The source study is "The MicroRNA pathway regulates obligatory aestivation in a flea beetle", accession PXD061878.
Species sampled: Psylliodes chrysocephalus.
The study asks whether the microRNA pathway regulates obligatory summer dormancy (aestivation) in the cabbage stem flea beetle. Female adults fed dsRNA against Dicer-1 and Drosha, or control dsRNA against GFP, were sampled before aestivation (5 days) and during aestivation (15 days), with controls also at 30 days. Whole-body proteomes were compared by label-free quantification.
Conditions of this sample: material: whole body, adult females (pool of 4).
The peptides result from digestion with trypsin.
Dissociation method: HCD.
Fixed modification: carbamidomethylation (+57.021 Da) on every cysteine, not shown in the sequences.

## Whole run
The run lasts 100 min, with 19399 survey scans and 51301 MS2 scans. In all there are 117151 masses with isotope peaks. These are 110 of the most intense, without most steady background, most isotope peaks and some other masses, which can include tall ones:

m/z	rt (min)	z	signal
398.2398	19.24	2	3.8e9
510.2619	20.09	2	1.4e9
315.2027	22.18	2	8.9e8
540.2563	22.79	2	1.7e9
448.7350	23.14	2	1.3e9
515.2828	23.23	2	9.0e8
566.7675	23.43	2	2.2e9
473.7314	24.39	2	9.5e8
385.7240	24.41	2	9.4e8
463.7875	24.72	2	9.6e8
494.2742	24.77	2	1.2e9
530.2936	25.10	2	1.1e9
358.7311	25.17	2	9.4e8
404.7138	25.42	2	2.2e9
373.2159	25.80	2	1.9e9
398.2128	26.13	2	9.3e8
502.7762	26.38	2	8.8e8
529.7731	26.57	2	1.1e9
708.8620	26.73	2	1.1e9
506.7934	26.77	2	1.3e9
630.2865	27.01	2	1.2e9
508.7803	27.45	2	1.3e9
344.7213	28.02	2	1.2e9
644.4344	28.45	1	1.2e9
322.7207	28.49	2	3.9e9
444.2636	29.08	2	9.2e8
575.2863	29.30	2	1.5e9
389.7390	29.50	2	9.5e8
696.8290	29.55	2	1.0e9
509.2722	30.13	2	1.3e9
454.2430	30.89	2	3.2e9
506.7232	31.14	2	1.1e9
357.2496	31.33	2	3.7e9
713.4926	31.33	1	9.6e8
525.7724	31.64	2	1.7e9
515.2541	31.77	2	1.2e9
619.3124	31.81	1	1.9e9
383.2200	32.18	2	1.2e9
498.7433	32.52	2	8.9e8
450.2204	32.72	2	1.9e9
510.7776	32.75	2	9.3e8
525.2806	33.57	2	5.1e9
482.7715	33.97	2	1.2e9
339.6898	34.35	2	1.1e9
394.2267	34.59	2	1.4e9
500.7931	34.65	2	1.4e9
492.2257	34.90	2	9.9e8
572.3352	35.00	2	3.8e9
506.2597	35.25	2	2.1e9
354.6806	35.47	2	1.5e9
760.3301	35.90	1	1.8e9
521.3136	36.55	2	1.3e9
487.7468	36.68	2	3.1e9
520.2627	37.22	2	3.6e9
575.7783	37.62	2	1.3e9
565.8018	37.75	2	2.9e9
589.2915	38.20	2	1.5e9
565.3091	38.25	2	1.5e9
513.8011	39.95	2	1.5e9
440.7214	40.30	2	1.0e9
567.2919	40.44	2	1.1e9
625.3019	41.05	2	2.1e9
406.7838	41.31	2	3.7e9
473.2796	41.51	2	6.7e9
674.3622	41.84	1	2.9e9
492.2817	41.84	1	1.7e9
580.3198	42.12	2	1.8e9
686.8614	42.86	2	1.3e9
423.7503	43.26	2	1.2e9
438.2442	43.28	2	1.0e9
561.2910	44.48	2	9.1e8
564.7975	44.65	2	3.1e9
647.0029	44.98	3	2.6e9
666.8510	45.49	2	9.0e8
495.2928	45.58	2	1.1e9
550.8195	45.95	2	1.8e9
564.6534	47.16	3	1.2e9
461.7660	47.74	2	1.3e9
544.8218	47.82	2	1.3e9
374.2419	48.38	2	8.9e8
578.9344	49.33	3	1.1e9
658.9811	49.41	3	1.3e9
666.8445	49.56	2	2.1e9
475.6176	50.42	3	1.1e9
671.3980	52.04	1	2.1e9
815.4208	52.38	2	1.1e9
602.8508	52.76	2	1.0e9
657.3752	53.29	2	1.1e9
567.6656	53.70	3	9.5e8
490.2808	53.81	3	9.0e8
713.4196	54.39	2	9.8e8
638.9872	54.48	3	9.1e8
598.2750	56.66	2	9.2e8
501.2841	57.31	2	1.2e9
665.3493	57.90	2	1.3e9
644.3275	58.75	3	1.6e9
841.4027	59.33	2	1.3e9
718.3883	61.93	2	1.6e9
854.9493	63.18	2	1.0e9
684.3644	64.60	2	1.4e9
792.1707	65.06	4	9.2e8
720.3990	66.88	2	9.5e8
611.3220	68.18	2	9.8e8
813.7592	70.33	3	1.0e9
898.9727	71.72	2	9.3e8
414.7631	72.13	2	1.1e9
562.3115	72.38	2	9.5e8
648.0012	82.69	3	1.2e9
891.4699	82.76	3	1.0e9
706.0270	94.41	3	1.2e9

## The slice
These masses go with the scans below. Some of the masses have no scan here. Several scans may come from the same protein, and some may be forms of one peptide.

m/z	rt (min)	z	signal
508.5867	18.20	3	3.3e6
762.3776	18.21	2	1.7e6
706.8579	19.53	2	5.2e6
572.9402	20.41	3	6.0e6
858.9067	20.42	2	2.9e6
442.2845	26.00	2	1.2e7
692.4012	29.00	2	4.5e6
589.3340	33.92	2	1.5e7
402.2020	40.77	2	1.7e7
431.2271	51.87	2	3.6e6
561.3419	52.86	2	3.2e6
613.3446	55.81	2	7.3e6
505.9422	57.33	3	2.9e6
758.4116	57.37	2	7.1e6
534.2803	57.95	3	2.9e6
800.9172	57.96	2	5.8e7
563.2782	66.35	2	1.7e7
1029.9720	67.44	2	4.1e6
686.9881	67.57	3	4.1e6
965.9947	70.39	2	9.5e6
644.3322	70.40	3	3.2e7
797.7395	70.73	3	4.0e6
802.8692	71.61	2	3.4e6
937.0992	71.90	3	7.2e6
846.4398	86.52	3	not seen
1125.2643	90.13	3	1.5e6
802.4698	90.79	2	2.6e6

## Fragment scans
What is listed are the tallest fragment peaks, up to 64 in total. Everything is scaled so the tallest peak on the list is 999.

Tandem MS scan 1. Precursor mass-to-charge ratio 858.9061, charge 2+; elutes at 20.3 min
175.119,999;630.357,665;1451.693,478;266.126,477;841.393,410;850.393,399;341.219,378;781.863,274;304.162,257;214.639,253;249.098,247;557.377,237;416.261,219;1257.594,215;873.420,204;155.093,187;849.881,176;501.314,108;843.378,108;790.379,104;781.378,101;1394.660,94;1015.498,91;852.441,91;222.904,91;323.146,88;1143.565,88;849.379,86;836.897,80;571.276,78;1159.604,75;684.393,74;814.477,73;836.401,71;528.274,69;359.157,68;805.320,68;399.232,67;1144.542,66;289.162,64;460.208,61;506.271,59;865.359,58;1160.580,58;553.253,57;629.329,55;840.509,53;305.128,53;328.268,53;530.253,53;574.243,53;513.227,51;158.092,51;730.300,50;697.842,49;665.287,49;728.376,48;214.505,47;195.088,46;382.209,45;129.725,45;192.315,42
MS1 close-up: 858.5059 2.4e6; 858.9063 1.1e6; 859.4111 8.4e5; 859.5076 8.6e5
Sequence: HQGHNQYAVNYMVR
Estimated confidence: 0.99
Other contenders: nothing close
Source protein: Filamin (PSYICH_LOCUS4462, A0A9P0GBA2)
Peak labels:
mz,ion
175.119,y1
1451.693,y12
266.126,b2
850.393,precursor-NH3^2+
781.863,y13-NH3^2+
249.098,b2-NH3
1257.594,y10
790.379,y13^2+
1394.660,y11
1015.498,y8
852.441,y7
323.146,b3
1143.565,y9
460.208,b4
865.359,b7
574.243,b5
158.092,y1-NH3
697.842,y11^2+
195.088,internal-GH

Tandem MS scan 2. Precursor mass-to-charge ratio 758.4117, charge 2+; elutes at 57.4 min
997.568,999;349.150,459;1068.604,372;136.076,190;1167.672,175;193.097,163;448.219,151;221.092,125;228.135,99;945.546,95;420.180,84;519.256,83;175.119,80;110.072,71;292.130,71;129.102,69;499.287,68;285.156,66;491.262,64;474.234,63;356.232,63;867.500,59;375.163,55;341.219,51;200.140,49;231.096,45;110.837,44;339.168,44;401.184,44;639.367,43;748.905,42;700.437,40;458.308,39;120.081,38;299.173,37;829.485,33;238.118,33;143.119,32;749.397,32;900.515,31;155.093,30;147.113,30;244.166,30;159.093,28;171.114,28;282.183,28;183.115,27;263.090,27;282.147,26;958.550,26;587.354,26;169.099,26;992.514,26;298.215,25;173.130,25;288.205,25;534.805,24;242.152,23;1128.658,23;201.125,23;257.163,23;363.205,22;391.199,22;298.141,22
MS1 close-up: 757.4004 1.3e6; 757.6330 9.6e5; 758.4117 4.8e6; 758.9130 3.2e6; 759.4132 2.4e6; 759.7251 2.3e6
Sequence: GYQVAPAELEAVIR
Estimated confidence: 0.99
Other contenders: nothing close
Source protein: Luciferin 4-monooxygenase (PSYICH_LOCUS9626, A0A9P0GF39)
Peak labels:
mz,ion
997.568,y9
349.150,b3
1068.604,y10
136.076,imm. Y
1167.672,y11
193.097,a2
448.219,b4
221.092,b2
228.135,internal-QV
519.256,b5
175.119,y1
292.130,internal-YQ
499.287,y9^2+
491.262,a5
200.140,internal-QV-CO
639.367,y12-H2O^2+
700.437,y6
458.308,y4
299.173,internal-QVA
829.485,y7
143.119,internal-VA-CO
900.515,y8
171.114,internal-VA
587.354,y5
169.099,internal-AP
288.205,y2
534.805,y10^2+
391.199,internal-YQV
298.141,internal-PAE

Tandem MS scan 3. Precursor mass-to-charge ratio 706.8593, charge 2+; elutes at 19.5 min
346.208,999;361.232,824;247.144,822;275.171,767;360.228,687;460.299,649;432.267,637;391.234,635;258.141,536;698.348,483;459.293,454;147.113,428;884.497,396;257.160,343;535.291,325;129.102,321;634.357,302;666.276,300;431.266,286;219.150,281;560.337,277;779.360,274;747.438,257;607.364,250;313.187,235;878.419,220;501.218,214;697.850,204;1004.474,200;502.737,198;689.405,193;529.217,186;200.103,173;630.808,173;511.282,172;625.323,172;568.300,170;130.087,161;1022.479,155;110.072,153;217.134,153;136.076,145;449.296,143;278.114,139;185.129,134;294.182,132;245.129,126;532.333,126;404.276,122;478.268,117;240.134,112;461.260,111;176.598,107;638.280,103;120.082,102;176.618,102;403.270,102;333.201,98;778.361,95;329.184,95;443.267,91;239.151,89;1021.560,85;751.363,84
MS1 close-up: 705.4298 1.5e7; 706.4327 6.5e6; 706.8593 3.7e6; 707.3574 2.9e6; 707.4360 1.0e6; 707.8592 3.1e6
Sequence: YNNHHIVGSPFK
Estimated confidence: 0.99
Other contenders: nothing close
Source protein: Filamin (PSYICH_LOCUS4462, A0A9P0GBA2)
Peak labels:
mz,ion
391.234,y3
698.348,precursor-NH3^2+
147.113,y1
884.497,y8
535.291,y5
129.102,y1-H2O
634.357,y6
666.276,b5
779.360,b6
747.438,y7
878.419,b7
501.218,a4
697.850,precursor-H2O^2+
1004.474,b9-H2O
502.737,b9-H2O^2+
529.217,b4
511.282,y9^2+
625.323,y11^2+
568.300,y10^2+
130.087,y1-NH3
1022.479,b9
110.072,imm. H
136.076,imm. Y
278.114,b2
294.182,y2
478.268,y4
638.280,a5
120.082,imm. F
1021.560,y9
751.363,a6

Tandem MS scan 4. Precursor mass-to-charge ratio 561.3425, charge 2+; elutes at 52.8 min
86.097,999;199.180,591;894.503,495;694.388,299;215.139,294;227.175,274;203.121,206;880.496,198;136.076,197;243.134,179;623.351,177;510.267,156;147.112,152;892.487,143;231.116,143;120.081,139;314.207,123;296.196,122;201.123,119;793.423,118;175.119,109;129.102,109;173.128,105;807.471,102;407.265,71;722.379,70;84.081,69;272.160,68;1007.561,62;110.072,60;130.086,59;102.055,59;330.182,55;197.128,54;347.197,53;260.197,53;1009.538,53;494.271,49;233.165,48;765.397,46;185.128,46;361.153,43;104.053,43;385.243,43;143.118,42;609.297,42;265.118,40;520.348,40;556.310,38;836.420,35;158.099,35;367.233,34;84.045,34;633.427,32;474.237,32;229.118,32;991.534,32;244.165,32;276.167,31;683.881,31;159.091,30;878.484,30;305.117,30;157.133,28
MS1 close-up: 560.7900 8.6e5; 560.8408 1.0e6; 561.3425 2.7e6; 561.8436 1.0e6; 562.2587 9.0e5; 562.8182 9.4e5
Sequence: LLSLAIYATR selected as M+1
Estimated confidence: 0.99
Other contenders: nothing close
Source protein: Tudor domain-containing protein (PSYICH_LOCUS5422, A0A9P0CR83)
Peak labels:
mz,ion
86.097,imm. L/I
199.180,a2
894.503,y8
694.388,y6
227.175,b2
136.076,imm. Y
623.351,y5
510.267,y4
314.207,b3
296.196,b3-H2O
201.123,internal-LS
175.119,y1
173.128,internal-LS-CO
807.471,y7
272.160,internal-SLA
185.128,internal-LA
385.243,internal-LSLA
276.167,y2
157.133,internal-LA-CO

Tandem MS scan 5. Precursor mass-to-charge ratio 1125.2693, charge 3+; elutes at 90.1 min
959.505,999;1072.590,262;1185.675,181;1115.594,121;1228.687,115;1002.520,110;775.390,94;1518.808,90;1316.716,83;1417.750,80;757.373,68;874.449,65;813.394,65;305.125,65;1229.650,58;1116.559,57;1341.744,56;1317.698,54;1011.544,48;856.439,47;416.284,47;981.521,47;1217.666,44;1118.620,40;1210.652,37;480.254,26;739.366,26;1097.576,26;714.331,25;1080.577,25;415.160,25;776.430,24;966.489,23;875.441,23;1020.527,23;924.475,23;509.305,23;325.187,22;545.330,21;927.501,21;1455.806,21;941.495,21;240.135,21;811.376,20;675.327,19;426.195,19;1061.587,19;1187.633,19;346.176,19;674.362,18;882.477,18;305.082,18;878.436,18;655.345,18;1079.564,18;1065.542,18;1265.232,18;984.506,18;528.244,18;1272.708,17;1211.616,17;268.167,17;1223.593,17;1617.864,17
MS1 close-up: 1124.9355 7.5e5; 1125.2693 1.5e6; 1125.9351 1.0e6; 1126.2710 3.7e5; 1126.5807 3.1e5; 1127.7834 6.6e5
Sequence: ISTGETSVVQLLLNGQDVTTMLLPSTEEGLVK selected as M+1
Estimated confidence: 0.98
Other contenders: nothing close
Source protein: Tudor domain-containing protein (PSYICH_LOCUS5422, A0A9P0CR83)
Peak labels:
mz,ion
959.505,y9
1072.590,y10
1185.675,y11
1115.594,b11
1228.687,b12
1002.520,b10
775.390,b8
1518.808,y14
1316.716,y12
1417.750,y13
757.373,b8-H2O
874.449,b9
1341.744,b13
856.439,b9-H2O
416.284,y4
1210.652,b12-H2O
480.254,y9^2+
1097.576,b11-H2O
415.160,internal-NGQD
545.330,y5
1455.806,b14
941.495,y9-H2O
674.362,y6
984.506,b10-H2O
1617.864,y15

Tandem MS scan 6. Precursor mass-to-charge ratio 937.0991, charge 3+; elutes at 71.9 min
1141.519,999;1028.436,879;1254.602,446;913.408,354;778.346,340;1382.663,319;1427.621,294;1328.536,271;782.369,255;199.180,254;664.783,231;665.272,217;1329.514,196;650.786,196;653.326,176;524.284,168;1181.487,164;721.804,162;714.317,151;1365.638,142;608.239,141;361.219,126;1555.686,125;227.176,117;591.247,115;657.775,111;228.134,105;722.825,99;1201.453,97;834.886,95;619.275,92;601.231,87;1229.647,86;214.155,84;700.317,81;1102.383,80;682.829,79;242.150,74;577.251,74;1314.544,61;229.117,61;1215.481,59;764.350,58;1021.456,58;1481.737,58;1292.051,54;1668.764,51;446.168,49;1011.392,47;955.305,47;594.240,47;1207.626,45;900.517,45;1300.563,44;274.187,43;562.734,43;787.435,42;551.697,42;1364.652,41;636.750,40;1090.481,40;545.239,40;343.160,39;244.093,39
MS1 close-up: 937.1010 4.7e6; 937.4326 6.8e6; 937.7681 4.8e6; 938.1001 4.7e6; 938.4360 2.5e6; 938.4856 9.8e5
Sequence: IIGPSGHEDDCFVQIIDMEEYSVR
Estimated confidence: 0.99
Other contenders: nothing close
Source protein: Filamin (PSYICH_LOCUS4462, A0A9P0GBA2)
Peak labels:
mz,ion
1141.519,y9
1028.436,y8
1254.602,y10
913.408,y7
778.346,b14^2+
1382.663,y11
1427.621,b13
782.369,y6
199.180,a2
664.783,b12^2+
653.326,y5
524.284,y4
1181.487,b11
714.317,b13^2+
1365.638,y11-NH3
361.219,y3
1555.686,b14
227.176,b2
591.247,b11^2+
228.134,internal-VQ
834.886,b15^2+
214.155,internal-QI-CO
682.829,y11-H2O^2+
242.150,internal-QI
229.117,internal-ID
764.350,y6-H2O
1021.456,b10
1481.737,y12
1292.051,y22^2+
1668.764,b15
274.187,y2
1364.652,y11-H2O

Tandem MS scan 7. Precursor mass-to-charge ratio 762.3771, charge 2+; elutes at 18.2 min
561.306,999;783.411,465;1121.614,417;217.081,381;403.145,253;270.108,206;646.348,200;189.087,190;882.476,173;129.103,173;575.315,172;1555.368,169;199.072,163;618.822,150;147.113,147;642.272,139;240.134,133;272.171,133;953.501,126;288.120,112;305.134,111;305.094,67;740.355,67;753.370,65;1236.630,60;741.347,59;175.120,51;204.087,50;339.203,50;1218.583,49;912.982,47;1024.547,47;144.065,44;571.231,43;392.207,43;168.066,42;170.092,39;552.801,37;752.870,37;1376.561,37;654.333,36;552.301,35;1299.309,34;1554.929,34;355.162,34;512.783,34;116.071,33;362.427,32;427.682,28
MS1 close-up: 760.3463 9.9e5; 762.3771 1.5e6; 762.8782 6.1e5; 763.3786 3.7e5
Sequence: DTADPAAVHASGNGLK
Estimated confidence: 0.99
Other contenders: nothing close
Source protein: Filamin (PSYICH_LOCUS4462, A0A9P0GBA2)
Peak labels:
mz,ion
561.306,y12^2+
783.411,y8
1121.614,y12
217.081,b2
403.145,b4
270.108,b3-H2O
646.348,y7
189.087,a2
882.476,y9
129.103,y1-H2O
575.315,y6
199.072,b2-H2O
618.822,y13^2+
147.113,y1
642.272,b7
240.134,internal-PAA
953.501,y10
288.120,b3
753.370,precursor-H2O^2+
1236.630,y13
741.347,b8
339.203,internal-PAAV
1024.547,y11
571.231,b6
392.207,y8^2+
552.801,y12-NH3^2+
654.333,y14^2+
552.301,y12-H2O^2+
355.162,internal-ADPA
512.783,y11^2+

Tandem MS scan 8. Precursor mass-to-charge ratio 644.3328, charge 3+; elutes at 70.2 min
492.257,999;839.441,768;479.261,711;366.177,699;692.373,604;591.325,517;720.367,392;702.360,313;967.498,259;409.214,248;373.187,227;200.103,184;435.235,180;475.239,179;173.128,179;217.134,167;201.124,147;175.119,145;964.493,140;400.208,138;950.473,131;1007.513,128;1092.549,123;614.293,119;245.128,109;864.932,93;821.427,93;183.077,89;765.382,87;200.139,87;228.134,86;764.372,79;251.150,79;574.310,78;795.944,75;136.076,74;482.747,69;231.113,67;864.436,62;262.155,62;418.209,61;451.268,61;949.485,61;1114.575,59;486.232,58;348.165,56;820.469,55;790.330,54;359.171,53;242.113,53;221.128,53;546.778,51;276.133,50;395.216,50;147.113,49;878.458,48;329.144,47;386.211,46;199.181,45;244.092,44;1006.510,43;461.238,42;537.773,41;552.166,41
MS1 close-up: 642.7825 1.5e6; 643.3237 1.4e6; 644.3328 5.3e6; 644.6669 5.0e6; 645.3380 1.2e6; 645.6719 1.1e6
Sequence: DIHIPGSPFQFTVGPYR
Estimated confidence: 0.99
Other contenders: nothing close
Source protein: Filamin (PSYICH_LOCUS4462, A0A9P0GBA2)
Peak labels:
mz,ion
492.257,y4
839.441,y7
479.261,b4
366.177,b3
692.373,y6
591.325,y5
720.367,b7
702.360,b7-H2O
967.498,y8
409.214,b8^2+
373.187,internal-PFQ
435.235,y3
217.134,internal-PF-CO
201.124,a2
175.119,y1
964.493,b9
400.208,b8-H2O^2+
950.473,y8-NH3
1092.549,b10
614.293,internal-PGSPFQ
245.128,internal-PF
821.427,y7-H2O
251.150,internal-IH
136.076,imm. Y
482.747,b9^2+
418.209,y3-NH3
451.268,a4
949.485,y8-H2O
1114.575,y9
486.232,internal-PGSPF
348.165,b3-H2O
242.113,internal-PGS
546.778,b10^2+
276.133,internal-FQ
537.773,b10-H2O^2+

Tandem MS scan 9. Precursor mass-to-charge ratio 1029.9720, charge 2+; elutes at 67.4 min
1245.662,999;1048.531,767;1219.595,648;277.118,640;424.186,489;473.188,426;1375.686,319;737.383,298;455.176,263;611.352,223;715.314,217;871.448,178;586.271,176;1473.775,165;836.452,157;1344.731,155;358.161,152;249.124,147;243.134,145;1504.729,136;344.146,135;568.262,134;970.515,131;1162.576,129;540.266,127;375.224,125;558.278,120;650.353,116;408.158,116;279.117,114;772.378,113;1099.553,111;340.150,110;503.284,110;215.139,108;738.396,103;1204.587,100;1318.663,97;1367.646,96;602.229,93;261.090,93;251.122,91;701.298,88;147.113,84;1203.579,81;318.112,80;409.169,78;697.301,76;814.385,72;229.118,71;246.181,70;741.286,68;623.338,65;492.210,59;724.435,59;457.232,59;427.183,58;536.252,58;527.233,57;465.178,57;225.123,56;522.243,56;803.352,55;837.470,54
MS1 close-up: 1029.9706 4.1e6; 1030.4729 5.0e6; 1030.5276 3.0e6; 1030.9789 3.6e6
Sequence: FEFMEGVGNPDVSFQEVK
Estimated confidence: 0.90
Other contenders: nothing close
Source protein: Cellulase (PSYICH_LOCUS4951, A0A9P0GBD6)
Peak labels:
mz,ion
1048.531,y9
1219.595,y11
277.118,b2
424.186,b3
1375.686,y13
737.383,y6
836.452,y7
249.124,a2
1504.729,y14
1162.576,y10
375.224,y3
650.353,y5
408.158,internal-EFM
279.117,internal-FM
503.284,y4
1318.663,y12
261.090,internal-ME
251.122,internal-FM-CO
147.113,y1
318.112,internal-MEG
229.118,internal-EV
246.181,y2
741.286,b6
492.210,internal-SFQE
465.178,internal-FMEG

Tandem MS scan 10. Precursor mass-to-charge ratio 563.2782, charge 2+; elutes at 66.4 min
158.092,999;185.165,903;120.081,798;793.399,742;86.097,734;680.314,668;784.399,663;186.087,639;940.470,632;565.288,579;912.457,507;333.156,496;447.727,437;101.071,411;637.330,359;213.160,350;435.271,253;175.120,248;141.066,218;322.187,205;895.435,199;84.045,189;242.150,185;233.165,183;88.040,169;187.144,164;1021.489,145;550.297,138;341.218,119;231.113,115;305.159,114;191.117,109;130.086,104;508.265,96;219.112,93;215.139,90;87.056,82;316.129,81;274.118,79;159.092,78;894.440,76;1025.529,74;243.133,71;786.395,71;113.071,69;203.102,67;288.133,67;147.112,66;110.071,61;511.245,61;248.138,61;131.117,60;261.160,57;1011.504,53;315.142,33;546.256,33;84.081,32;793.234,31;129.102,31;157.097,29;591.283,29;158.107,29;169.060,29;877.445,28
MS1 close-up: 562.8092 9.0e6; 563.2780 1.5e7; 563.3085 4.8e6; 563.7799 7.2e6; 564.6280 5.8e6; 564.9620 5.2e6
Sequence: NAFLDGWFR
Estimated confidence: 0.99
Other contenders: nothing close
Source protein: Luciferin 4-monooxygenase (PSYICH_LOCUS9626, A0A9P0GF39)
Peak labels:
mz,ion
158.092,a2
120.081,imm. F
793.399,y6
86.097,imm. L/I
680.314,y5
186.087,b2
940.470,y7
565.288,y4
333.156,b3
175.120,y1
322.187,y2
233.165,internal-FL-CO
88.040,imm. D
305.159,a3
191.117,internal-AF-CO
508.265,y3
219.112,internal-AF
87.056,a1
316.129,b3-NH3
159.092,imm. W
261.160,internal-FL
1011.504,y8
315.142,b3-H2O
169.060,b2-NH3
Likely co-fragmented peptide: VLQFSDLFR, 2+, precursor 562.81. Ions: b2 213.160, b3 341.218, y3 435.271, y4 550.297, y5 637.330, y6 784.399, y7 912.457

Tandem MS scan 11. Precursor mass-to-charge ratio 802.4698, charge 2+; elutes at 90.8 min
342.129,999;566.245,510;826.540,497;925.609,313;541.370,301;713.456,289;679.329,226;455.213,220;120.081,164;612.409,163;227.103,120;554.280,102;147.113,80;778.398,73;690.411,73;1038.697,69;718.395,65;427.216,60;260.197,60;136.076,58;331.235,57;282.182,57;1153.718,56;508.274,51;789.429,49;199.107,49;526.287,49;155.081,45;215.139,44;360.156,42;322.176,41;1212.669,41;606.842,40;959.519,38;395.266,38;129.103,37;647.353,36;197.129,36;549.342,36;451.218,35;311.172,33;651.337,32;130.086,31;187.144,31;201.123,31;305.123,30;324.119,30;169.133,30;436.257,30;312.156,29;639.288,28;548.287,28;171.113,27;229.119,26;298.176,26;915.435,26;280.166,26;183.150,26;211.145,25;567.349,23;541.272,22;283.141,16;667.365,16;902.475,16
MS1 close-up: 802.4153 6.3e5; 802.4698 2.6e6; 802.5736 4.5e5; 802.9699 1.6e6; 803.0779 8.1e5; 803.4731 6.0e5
Sequence: (-17.03)-QLPEDLVITAPLALK
Estimated confidence: 0.99
Other contenders: nothing close
Source protein: Tudor domain-containing protein (PSYICH_LOCUS5422, A0A9P0CR83)
Peak labels:
mz,ion
342.129,internal-PED
566.245,b5
826.540,y8
925.609,y9
541.370,y5
713.456,y7
679.329,b6
455.213,internal-LPED
612.409,y6
227.103,internal-PE
554.280,internal-PEDLV
147.113,y1
778.398,b7
690.411,y13^2+
1038.697,y10
260.197,y2
331.235,y3
282.182,internal-APL
1153.718,y11
199.107,internal-PE-CO
215.139,internal-IT
322.176,b3
395.266,internal-PLAL
129.103,y1-H2O
197.129,a2
451.218,b4
651.337,a6
130.086,y1-NH3
187.144,internal-IT-CO
201.123,internal-DL-CO
324.119,internal-PED-H2O
229.119,internal-DL
183.150,internal-LP-CO
211.145,internal-LP
667.365,internal-PEDLVI

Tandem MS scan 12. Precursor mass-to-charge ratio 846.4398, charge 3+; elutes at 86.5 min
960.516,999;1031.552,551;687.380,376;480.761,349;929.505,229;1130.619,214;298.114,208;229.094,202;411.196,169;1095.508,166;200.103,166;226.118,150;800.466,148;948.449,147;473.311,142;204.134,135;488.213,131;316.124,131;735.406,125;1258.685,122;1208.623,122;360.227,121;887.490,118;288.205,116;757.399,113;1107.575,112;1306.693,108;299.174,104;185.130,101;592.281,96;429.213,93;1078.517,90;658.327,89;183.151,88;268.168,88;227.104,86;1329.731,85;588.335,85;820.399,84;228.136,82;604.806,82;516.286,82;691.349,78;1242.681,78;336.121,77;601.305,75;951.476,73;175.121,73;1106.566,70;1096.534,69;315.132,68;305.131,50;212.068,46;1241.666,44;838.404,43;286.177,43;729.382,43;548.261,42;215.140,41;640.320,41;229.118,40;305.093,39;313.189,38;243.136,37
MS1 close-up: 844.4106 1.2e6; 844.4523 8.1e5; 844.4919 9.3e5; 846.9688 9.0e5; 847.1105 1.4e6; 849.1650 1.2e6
Sequence: NNSLYVEQFLAQVAPQFDLGVGK
Estimated confidence: 0.99
Other contenders: nothing close
Source protein: Tudor domain-containing protein (PSYICH_LOCUS5422, A0A9P0CR83)
Peak labels:
mz,ion
960.516,y9
1031.552,y10
480.761,y9^2+
1130.619,y11
298.114,b3-H2O
229.094,b2
411.196,b4-H2O
1095.508,b9
200.103,internal-AQ
226.118,internal-PQ
948.449,b8
473.311,y5
204.134,y2
316.124,b3
735.406,y7
1258.685,y12
1208.623,b10
360.227,y4
299.174,internal-AQV
185.130,internal-LA
592.281,b5
429.213,b4
658.327,internal-PQFDLG
268.168,internal-VAP
1329.731,y13
588.335,y6
820.399,b7
228.136,internal-QV
516.286,y10^2+
691.349,b6
601.305,internal-PQFDL
212.068,b2-NH3
1241.666,y12-NH3
286.177,y3-NH3
229.118,internal-VE
313.189,internal-LAQ

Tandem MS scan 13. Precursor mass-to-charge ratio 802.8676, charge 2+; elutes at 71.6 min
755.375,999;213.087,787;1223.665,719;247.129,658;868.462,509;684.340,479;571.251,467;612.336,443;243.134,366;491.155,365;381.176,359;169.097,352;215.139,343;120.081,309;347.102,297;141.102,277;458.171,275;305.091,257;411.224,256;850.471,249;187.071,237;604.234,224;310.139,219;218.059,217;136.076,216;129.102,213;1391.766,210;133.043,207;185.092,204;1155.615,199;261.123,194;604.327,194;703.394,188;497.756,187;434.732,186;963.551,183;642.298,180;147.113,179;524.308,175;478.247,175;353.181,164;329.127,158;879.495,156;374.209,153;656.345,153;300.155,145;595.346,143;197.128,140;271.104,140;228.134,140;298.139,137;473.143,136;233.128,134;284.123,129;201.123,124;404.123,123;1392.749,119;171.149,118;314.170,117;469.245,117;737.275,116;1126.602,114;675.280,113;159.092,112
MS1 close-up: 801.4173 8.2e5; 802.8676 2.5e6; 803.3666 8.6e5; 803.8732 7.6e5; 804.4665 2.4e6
Sequence: CPAELIAISGCGELD
Estimated confidence: 0.99
Other contenders: nothing close
Source protein: Cellulase (PSYICH_LOCUS4951, A0A9P0GBD6)
Peak labels:
mz,ion
755.375,b7
247.129,y2
868.462,b8
684.340,b6
571.251,b5
347.102,internal-CGE
458.171,b4
305.091,internal-SGC
411.224,internal-PAEL
133.043,a1
524.308,internal-PAELI
329.127,b3
656.345,a6
300.155,internal-GEL
595.346,internal-PAELIA
298.139,internal-PAE
404.123,internal-GCGE
314.170,internal-AEL
737.275,y7

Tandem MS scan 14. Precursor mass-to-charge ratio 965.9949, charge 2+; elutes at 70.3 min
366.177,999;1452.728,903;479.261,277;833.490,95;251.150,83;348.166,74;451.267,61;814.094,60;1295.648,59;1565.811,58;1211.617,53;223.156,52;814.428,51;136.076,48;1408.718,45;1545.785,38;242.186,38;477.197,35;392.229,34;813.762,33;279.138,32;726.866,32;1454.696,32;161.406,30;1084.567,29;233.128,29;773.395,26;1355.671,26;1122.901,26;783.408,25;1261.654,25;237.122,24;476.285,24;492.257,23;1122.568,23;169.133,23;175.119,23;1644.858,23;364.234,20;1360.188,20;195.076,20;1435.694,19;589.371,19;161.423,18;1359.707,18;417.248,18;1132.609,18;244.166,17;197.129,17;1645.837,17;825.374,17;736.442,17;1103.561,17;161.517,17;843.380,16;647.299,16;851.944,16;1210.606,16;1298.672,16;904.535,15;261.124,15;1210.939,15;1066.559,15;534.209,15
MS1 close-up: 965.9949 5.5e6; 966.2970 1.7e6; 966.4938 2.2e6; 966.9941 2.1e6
Same neutral mass as scan 8, in a different charge state and at about the same time. Shared peaks include that scan's b3, b4, y1 and y4.
Sequence: DIHIPGSPFQFTVGPYR
Estimated confidence: 0.99
Other contenders: nothing close
Source protein: Filamin (PSYICH_LOCUS4462, A0A9P0GBA2)
Peak labels:
mz,ion
366.177,b3
1452.728,y13
479.261,b4
251.150,internal-IH
348.166,b3-H2O
451.267,a4
1565.811,y14
1211.617,y10
223.156,internal-IH-CO
136.076,imm. Y
726.866,y13^2+
233.128,internal-PY-CO
1355.671,y12
783.408,y14^2+
492.257,y4
175.119,y1
364.234,internal-IHI
1435.694,y13-NH3
851.944,y15^2+
261.124,internal-PY

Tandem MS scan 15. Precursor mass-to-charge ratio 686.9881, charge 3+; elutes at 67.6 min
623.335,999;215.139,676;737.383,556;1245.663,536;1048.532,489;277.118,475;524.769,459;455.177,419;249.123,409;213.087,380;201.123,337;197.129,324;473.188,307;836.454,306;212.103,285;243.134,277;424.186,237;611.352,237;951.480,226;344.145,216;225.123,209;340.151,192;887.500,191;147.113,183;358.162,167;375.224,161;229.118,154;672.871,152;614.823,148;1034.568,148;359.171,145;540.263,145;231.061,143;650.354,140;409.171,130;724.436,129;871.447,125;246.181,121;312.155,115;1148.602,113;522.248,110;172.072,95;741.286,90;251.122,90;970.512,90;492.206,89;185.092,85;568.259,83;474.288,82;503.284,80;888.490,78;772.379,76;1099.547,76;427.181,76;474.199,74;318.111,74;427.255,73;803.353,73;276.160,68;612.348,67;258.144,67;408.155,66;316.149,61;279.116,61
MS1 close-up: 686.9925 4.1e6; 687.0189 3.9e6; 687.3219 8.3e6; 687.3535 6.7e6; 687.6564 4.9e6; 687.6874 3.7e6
The same neutral mass as scan 9, in a different charge state and at about the same time. The peaks in common include that scan's y1, y2, y3, y4, y5, y6, y7 and y9.
Sequence: FEFMEGVGNPDVSFQEVK
Estimated confidence: 0.99
Other contenders: nothing close
Source protein: Cellulase (PSYICH_LOCUS4951, A0A9P0GBD6)
Peak labels:
mz,ion
737.383,y6
1048.532,y9
277.118,b2
524.769,y9^2+
249.123,a2
836.454,y7
424.186,b3
951.480,y8
147.113,y1
375.224,y3
650.354,y5
246.181,y2
312.155,internal-PDV
741.286,b6
492.206,internal-SFQE
503.284,y4
318.111,internal-MEG
Likely co-fragmented peptide: ELDDIEVPNFYIHVVEK, 3+, precursor 687.02. Ions: b2 243.134, b3 358.162, b4 473.188, y5 611.352, y6 724.436, y7 887.500, y8 1034.568, y10 1245.663

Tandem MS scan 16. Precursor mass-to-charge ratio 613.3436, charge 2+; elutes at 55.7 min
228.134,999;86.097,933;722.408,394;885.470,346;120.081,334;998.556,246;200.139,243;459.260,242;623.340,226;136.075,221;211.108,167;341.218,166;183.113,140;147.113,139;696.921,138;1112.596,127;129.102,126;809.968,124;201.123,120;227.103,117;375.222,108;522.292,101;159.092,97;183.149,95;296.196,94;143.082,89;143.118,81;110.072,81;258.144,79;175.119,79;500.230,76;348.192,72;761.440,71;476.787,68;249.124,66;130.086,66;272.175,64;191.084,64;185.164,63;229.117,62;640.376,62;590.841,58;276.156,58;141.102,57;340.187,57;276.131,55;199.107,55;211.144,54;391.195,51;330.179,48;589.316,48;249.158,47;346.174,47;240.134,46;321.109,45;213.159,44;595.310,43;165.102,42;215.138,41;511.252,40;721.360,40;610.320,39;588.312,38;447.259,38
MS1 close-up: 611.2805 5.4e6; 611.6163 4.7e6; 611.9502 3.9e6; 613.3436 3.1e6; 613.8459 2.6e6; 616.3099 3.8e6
Sequence: INLYVTFVEK
Estimated confidence: 0.99
Other contenders: nothing close
Source protein: Tudor domain-containing protein (PSYICH_LOCUS5422, A0A9P0CR83)
Peak labels:
mz,ion
228.134,b2
86.097,imm. L/I
722.408,y6
885.470,y7
120.081,imm. F
998.556,y8
200.139,a2
623.340,y5
136.075,imm. Y
211.108,b2-NH3
341.218,b3
183.113,internal-VT-H2O
147.113,y1
1112.596,y9
129.102,y1-H2O
201.123,internal-VT
375.222,y3
522.292,y4
258.144,y2-H2O
348.192,internal-VTF
249.124,internal-TF
130.086,y1-NH3
229.117,internal-VE
276.156,y2
391.195,internal-NLY
330.179,internal-VTF-H2O
511.252,internal-YVTF
447.259,internal-VTFV

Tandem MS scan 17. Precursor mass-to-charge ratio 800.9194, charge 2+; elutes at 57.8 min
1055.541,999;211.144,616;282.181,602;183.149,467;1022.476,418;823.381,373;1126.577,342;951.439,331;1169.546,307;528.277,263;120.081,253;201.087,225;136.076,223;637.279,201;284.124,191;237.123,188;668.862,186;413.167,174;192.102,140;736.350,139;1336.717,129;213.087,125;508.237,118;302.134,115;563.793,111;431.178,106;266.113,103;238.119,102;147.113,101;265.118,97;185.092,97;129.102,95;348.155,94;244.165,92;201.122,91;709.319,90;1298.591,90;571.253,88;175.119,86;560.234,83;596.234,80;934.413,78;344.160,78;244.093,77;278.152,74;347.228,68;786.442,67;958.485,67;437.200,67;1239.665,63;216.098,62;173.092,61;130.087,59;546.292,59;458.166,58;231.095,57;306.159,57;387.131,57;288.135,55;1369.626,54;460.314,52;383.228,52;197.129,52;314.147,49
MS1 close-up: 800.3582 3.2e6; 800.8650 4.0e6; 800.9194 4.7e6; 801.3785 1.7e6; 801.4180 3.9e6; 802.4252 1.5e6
Sequence: YTPLAPGDYYISIK
Estimated confidence: 0.99
Other contenders: nothing close
Source protein: Filamin (PSYICH_LOCUS4462, A0A9P0GBA2)
Peak labels:
mz,ion
1055.541,y9
282.181,internal-PLA
1126.577,y10
528.277,y9^2+
136.076,imm. Y
237.123,a2
668.862,y12^2+
1336.717,y12
563.793,y10^2+
147.113,y1
265.118,b2
129.102,y1-H2O
709.319,internal-PGDYYI
596.234,internal-PGDYY
344.160,b3-H2O
347.228,y3
786.442,y6
958.485,y8
1239.665,y11
130.087,y1-NH3
546.292,b5
460.314,y4
383.228,internal-TPLA
Likely co-fragmented peptide: ETAEFAQSVEAMMR, 2+, precursor 800.36. Ions: y1 175.119, b3 302.134, y2 306.159, b4 431.178, y3 437.200, y4 508.237, y5 637.279, y6 736.350, y7 823.381, y8 951.439, y9 1022.476, y10 1169.546, y11 1298.591, y12 1369.626

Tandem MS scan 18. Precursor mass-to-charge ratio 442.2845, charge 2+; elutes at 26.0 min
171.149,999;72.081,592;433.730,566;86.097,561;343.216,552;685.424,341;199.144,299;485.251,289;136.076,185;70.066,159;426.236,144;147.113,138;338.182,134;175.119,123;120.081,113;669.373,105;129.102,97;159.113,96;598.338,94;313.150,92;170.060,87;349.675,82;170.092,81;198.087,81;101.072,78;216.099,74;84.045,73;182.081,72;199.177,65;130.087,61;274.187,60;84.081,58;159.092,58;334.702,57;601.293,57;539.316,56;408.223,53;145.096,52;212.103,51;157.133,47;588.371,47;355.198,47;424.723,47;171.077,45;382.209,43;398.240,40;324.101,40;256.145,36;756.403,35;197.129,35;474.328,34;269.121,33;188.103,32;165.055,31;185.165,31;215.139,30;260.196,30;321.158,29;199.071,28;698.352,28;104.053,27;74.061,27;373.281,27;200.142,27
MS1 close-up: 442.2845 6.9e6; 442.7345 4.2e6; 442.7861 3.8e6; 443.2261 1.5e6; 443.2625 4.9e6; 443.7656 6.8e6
Sequence: VVPNTLIK
Estimated confidence: 0.99
Other contenders: nothing close
Source protein: Luciferin 4-monooxygenase (PSYICH_LOCUS9626, A0A9P0GF39)
Peak labels:
mz,ion
171.149,a2
72.081,imm. V
86.097,imm. L/I
343.216,y6^2+
685.424,y6
199.144,b2
70.066,imm. P
426.236,internal-PNTL
147.113,y1
129.102,y1-H2O
313.150,internal-PNT
198.087,internal-NT-H2O
216.099,internal-NT
130.087,y1-NH3
84.081,imm. K-NH3
334.702,y6-NH3^2+
539.316,internal-PNTLI
212.103,internal-PN
588.371,y5
197.129,internal-VP
474.328,y4
188.103,internal-NT-CO
215.139,internal-TL
260.196,y2
74.061,imm. T
373.281,y3

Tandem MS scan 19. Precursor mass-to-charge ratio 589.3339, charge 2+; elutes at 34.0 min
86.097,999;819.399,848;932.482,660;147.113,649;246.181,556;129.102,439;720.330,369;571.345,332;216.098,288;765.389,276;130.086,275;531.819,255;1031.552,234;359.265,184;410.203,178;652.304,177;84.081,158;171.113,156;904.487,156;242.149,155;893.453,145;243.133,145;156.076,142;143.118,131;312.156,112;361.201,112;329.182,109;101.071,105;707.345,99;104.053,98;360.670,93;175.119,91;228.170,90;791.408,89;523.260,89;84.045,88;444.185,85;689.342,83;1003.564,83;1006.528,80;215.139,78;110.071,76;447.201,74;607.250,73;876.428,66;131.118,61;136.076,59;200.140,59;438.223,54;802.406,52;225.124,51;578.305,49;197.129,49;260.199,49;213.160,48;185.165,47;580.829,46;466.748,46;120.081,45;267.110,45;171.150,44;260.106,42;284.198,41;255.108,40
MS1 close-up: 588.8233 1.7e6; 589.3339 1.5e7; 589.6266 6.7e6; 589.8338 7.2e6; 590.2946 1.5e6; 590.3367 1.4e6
Sequence: DRGDYLVIVK
Estimated confidence: 0.99
Other contenders: nothing close
Source protein: Filamin (PSYICH_LOCUS4462, A0A9P0GBA2)
Peak labels:
mz,ion
86.097,imm. L/I
819.399,b7
932.482,b8
147.113,y1
246.181,y2
129.102,y1-H2O
720.330,b6
130.086,y1-NH3
531.819,y9^2+
1031.552,b9
359.265,y3
410.203,b7^2+
84.081,imm. K-NH3
904.487,a8
360.670,b6^2+
228.170,y2-H2O
791.408,a7
444.185,b4
1003.564,a9
607.250,b5
136.076,imm. Y
213.160,internal-LV
185.165,internal-LV-CO
466.748,b8^2+
255.108,b2-NH3

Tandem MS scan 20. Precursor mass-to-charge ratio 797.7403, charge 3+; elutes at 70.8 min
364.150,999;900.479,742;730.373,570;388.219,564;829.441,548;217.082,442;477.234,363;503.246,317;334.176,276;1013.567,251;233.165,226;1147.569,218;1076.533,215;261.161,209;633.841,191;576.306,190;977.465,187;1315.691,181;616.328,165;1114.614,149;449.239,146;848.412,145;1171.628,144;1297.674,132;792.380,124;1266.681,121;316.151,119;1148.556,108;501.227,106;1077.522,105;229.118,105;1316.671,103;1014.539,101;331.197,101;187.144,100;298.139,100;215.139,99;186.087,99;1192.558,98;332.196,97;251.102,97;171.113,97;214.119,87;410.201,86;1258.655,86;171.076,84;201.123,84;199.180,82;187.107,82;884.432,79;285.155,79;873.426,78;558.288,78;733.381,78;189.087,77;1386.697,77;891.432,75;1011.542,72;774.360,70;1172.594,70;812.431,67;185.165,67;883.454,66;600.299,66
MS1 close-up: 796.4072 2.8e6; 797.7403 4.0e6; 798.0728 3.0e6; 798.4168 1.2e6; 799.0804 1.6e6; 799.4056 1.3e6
Sequence: TDFIVDTVNAGSGTLAVNIDGPSK
Estimated confidence: 0.99
Other contenders: nothing close
Source protein: Filamin (PSYICH_LOCUS4462, A0A9P0GBA2)
Peak labels:
mz,ion
364.150,b3
900.479,y9
730.373,y7
388.219,y4
829.441,y8
217.082,b2
477.234,b4
503.246,y5
1013.567,y10
233.165,internal-FI-CO
1076.533,b10
261.161,internal-FI
576.306,b5
1315.691,y14
616.328,y6
1114.614,y11
449.239,a4
1171.628,y12
1297.674,y14-H2O
792.380,b7
316.151,internal-VDT
229.118,internal-ID
1014.539,y21^2+
331.197,y3
187.144,internal-TL-CO
298.139,internal-VDT-H2O
215.139,internal-TL
186.087,internal-NA
171.113,internal-AV
214.119,internal-VN
1258.655,y13
201.123,internal-TV
285.155,internal-VNA
873.426,b8-H2O
558.288,b5-H2O
189.087,a2
1386.697,y15
891.432,b8
774.360,b7-H2O
812.431,y8-NH3
883.454,y9-NH3

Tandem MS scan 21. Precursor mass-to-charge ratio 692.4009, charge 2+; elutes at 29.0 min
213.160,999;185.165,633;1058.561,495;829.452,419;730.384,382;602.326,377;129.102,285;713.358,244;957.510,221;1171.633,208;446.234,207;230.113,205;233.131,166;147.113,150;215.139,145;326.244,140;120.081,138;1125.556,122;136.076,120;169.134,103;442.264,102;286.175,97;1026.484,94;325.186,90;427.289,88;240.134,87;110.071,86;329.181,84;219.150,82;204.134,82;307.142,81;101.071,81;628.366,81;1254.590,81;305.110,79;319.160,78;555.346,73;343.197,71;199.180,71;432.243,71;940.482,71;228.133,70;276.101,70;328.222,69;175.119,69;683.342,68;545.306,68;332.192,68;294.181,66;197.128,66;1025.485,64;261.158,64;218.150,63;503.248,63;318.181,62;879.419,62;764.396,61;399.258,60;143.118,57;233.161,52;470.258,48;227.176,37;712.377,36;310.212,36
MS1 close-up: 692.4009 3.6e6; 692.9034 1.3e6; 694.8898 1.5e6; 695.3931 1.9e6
Sequence: VLITQVQGVNNAK
Estimated confidence: 0.99
Other contenders: nothing close
Source protein: Luciferin 4-monooxygenase (PSYICH_LOCUS9626, A0A9P0GF39)
Peak labels:
mz,ion
213.160,b2
185.165,a2
1058.561,y10
829.452,y8
730.384,y7
602.326,y6
129.102,y1-H2O
713.358,y7-NH3
957.510,y9
1171.633,y11
446.234,y4
230.113,internal-TQ
147.113,y1
215.139,internal-IT
326.244,b3
442.264,internal-ITQV
325.186,internal-ITQ-H2O
427.289,b4
329.181,internal-TQV
101.071,imm. Q
555.346,b5
343.197,internal-ITQ
199.180,internal-LI-CO
940.482,y9-NH3
228.133,internal-QV
328.222,internal-LIT
545.306,y5
332.192,y3
197.128,internal-IT-H2O
218.150,y2
227.176,internal-LI
310.212,internal-LIT-H2O

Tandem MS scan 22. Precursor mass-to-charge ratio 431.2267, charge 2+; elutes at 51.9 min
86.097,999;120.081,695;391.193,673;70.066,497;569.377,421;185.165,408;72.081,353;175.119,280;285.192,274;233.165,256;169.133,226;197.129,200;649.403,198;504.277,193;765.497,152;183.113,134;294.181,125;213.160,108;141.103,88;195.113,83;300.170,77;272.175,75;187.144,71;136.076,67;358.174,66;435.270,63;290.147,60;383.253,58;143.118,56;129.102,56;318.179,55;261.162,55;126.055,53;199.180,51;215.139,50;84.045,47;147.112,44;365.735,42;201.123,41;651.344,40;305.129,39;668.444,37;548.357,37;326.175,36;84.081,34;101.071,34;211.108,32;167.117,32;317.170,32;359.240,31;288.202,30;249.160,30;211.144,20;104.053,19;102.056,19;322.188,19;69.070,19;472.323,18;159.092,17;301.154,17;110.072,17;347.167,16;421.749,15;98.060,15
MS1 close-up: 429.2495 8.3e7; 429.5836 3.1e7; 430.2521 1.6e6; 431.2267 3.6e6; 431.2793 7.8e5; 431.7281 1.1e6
Sequence: (-17.03)-QVFITDR
Estimated confidence: 0.95
Other contenders: nothing close
Source protein: Luciferin 4-monooxygenase (PSYICH_LOCUS9626, A0A9P0GF39)
Peak labels:
mz,ion
86.097,imm. L/I
120.081,imm. F
391.193,y3
72.081,imm. V
175.119,y1
233.165,internal-FI-CO
197.129,internal-IT-H2O
504.277,y4
183.113,a2
187.144,internal-IT-CO
358.174,b3
290.147,y2
261.162,internal-FI
215.139,internal-IT
84.045,a1
651.344,y5
326.175,y5^2+
101.071,imm. Q
211.108,b2
317.170,y5-H2O^2+

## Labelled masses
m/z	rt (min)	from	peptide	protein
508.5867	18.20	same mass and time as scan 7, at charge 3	DTADPAAVHASGNGLK	Filamin (A0A9P0GBA2)
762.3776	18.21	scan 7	DTADPAAVHASGNGLK	Filamin (A0A9P0GBA2)
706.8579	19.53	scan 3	YNNHHIVGSPFK	Filamin (A0A9P0GBA2)
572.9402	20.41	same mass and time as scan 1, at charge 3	HQGHNQYAVNYMVR	Filamin (A0A9P0GBA2)
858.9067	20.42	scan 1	HQGHNQYAVNYMVR	Filamin (A0A9P0GBA2)
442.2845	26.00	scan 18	VVPNTLIK	Luciferin 4-monooxygenase (A0A9P0GF39)
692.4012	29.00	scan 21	VLITQVQGVNNAK	Luciferin 4-monooxygenase (A0A9P0GF39)
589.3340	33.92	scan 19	DRGDYLVIVK	Filamin (A0A9P0GBA2)
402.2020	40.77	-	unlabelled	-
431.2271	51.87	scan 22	(-17.03)-QVFITDR	Luciferin 4-monooxygenase (A0A9P0GF39)
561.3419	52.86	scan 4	LLSLAIYATR selected as M+1	Tudor domain-containing protein (A0A9P0CR83)
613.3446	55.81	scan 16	INLYVTFVEK	Tudor domain-containing protein (A0A9P0CR83)
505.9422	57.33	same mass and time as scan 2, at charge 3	GYQVAPAELEAVIR	Luciferin 4-monooxygenase (A0A9P0GF39)
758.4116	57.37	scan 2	GYQVAPAELEAVIR	Luciferin 4-monooxygenase (A0A9P0GF39)
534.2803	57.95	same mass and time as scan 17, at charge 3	YTPLAPGDYYISIK	Filamin (A0A9P0GBA2)
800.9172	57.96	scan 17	YTPLAPGDYYISIK	Filamin (A0A9P0GBA2)
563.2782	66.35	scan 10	NAFLDGWFR	Luciferin 4-monooxygenase (A0A9P0GF39)
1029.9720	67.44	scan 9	FEFMEGVGNPDVSFQEVK	Cellulase (A0A9P0GBD6)
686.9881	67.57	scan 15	FEFMEGVGNPDVSFQEVK	Cellulase (A0A9P0GBD6)
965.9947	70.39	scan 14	DIHIPGSPFQFTVGPYR	Filamin (A0A9P0GBA2)
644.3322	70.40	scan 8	DIHIPGSPFQFTVGPYR	Filamin (A0A9P0GBA2)
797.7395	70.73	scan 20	TDFIVDTVNAGSGTLAVNIDGPSK	Filamin (A0A9P0GBA2)
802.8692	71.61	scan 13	CPAELIAISGCGELD	Cellulase (A0A9P0GBD6)
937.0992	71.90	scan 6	IIGPSGHEDDCFVQIIDMEEYSVR	Filamin (A0A9P0GBA2)
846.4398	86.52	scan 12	NNSLYVEQFLAQVAPQFDLGVGK	Tudor domain-containing protein (A0A9P0CR83)
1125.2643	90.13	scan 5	ISTGETSVVQLLLNGQDVTTMLLPSTEEGLVK selected as M+1	Tudor domain-containing protein (A0A9P0CR83)
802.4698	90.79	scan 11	(-17.03)-QLPEDLVITAPLALK	Tudor domain-containing protein (A0A9P0CR83)

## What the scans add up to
- Scans 1, 3, 6, 7, 8, 14, 17, 19 and 20: 8 peptides of Filamin (PSYICH_LOCUS4462, A0A9P0GBA2). These scans cover residues 492-508, 627-650, 682-697, 705-728, 744-769 and 866-889 of its 904 residues.
- Scans 2, 10, 18, 21 and 22: 5 peptides of Luciferin 4-monooxygenase (PSYICH_LOCUS9626, A0A9P0GF39). These scans cover residues 155-167, 402-409, 449-457, 469-475 and 484-497 of its 582 residues.
- Scans 4, 5, 11, 12 and 16: 5 peptides of Tudor domain-containing protein (PSYICH_LOCUS5422, A0A9P0CR83). These scans cover residues 7-16, 30-52, 1489-1498, 1661-1675 and 1711-1742 of its 3040 residues.
- Scans 9, 13 and 15: 2 peptides of Cellulase (PSYICH_LOCUS4951, A0A9P0GBD6). These scans cover residues 211-243 of its 243 residues.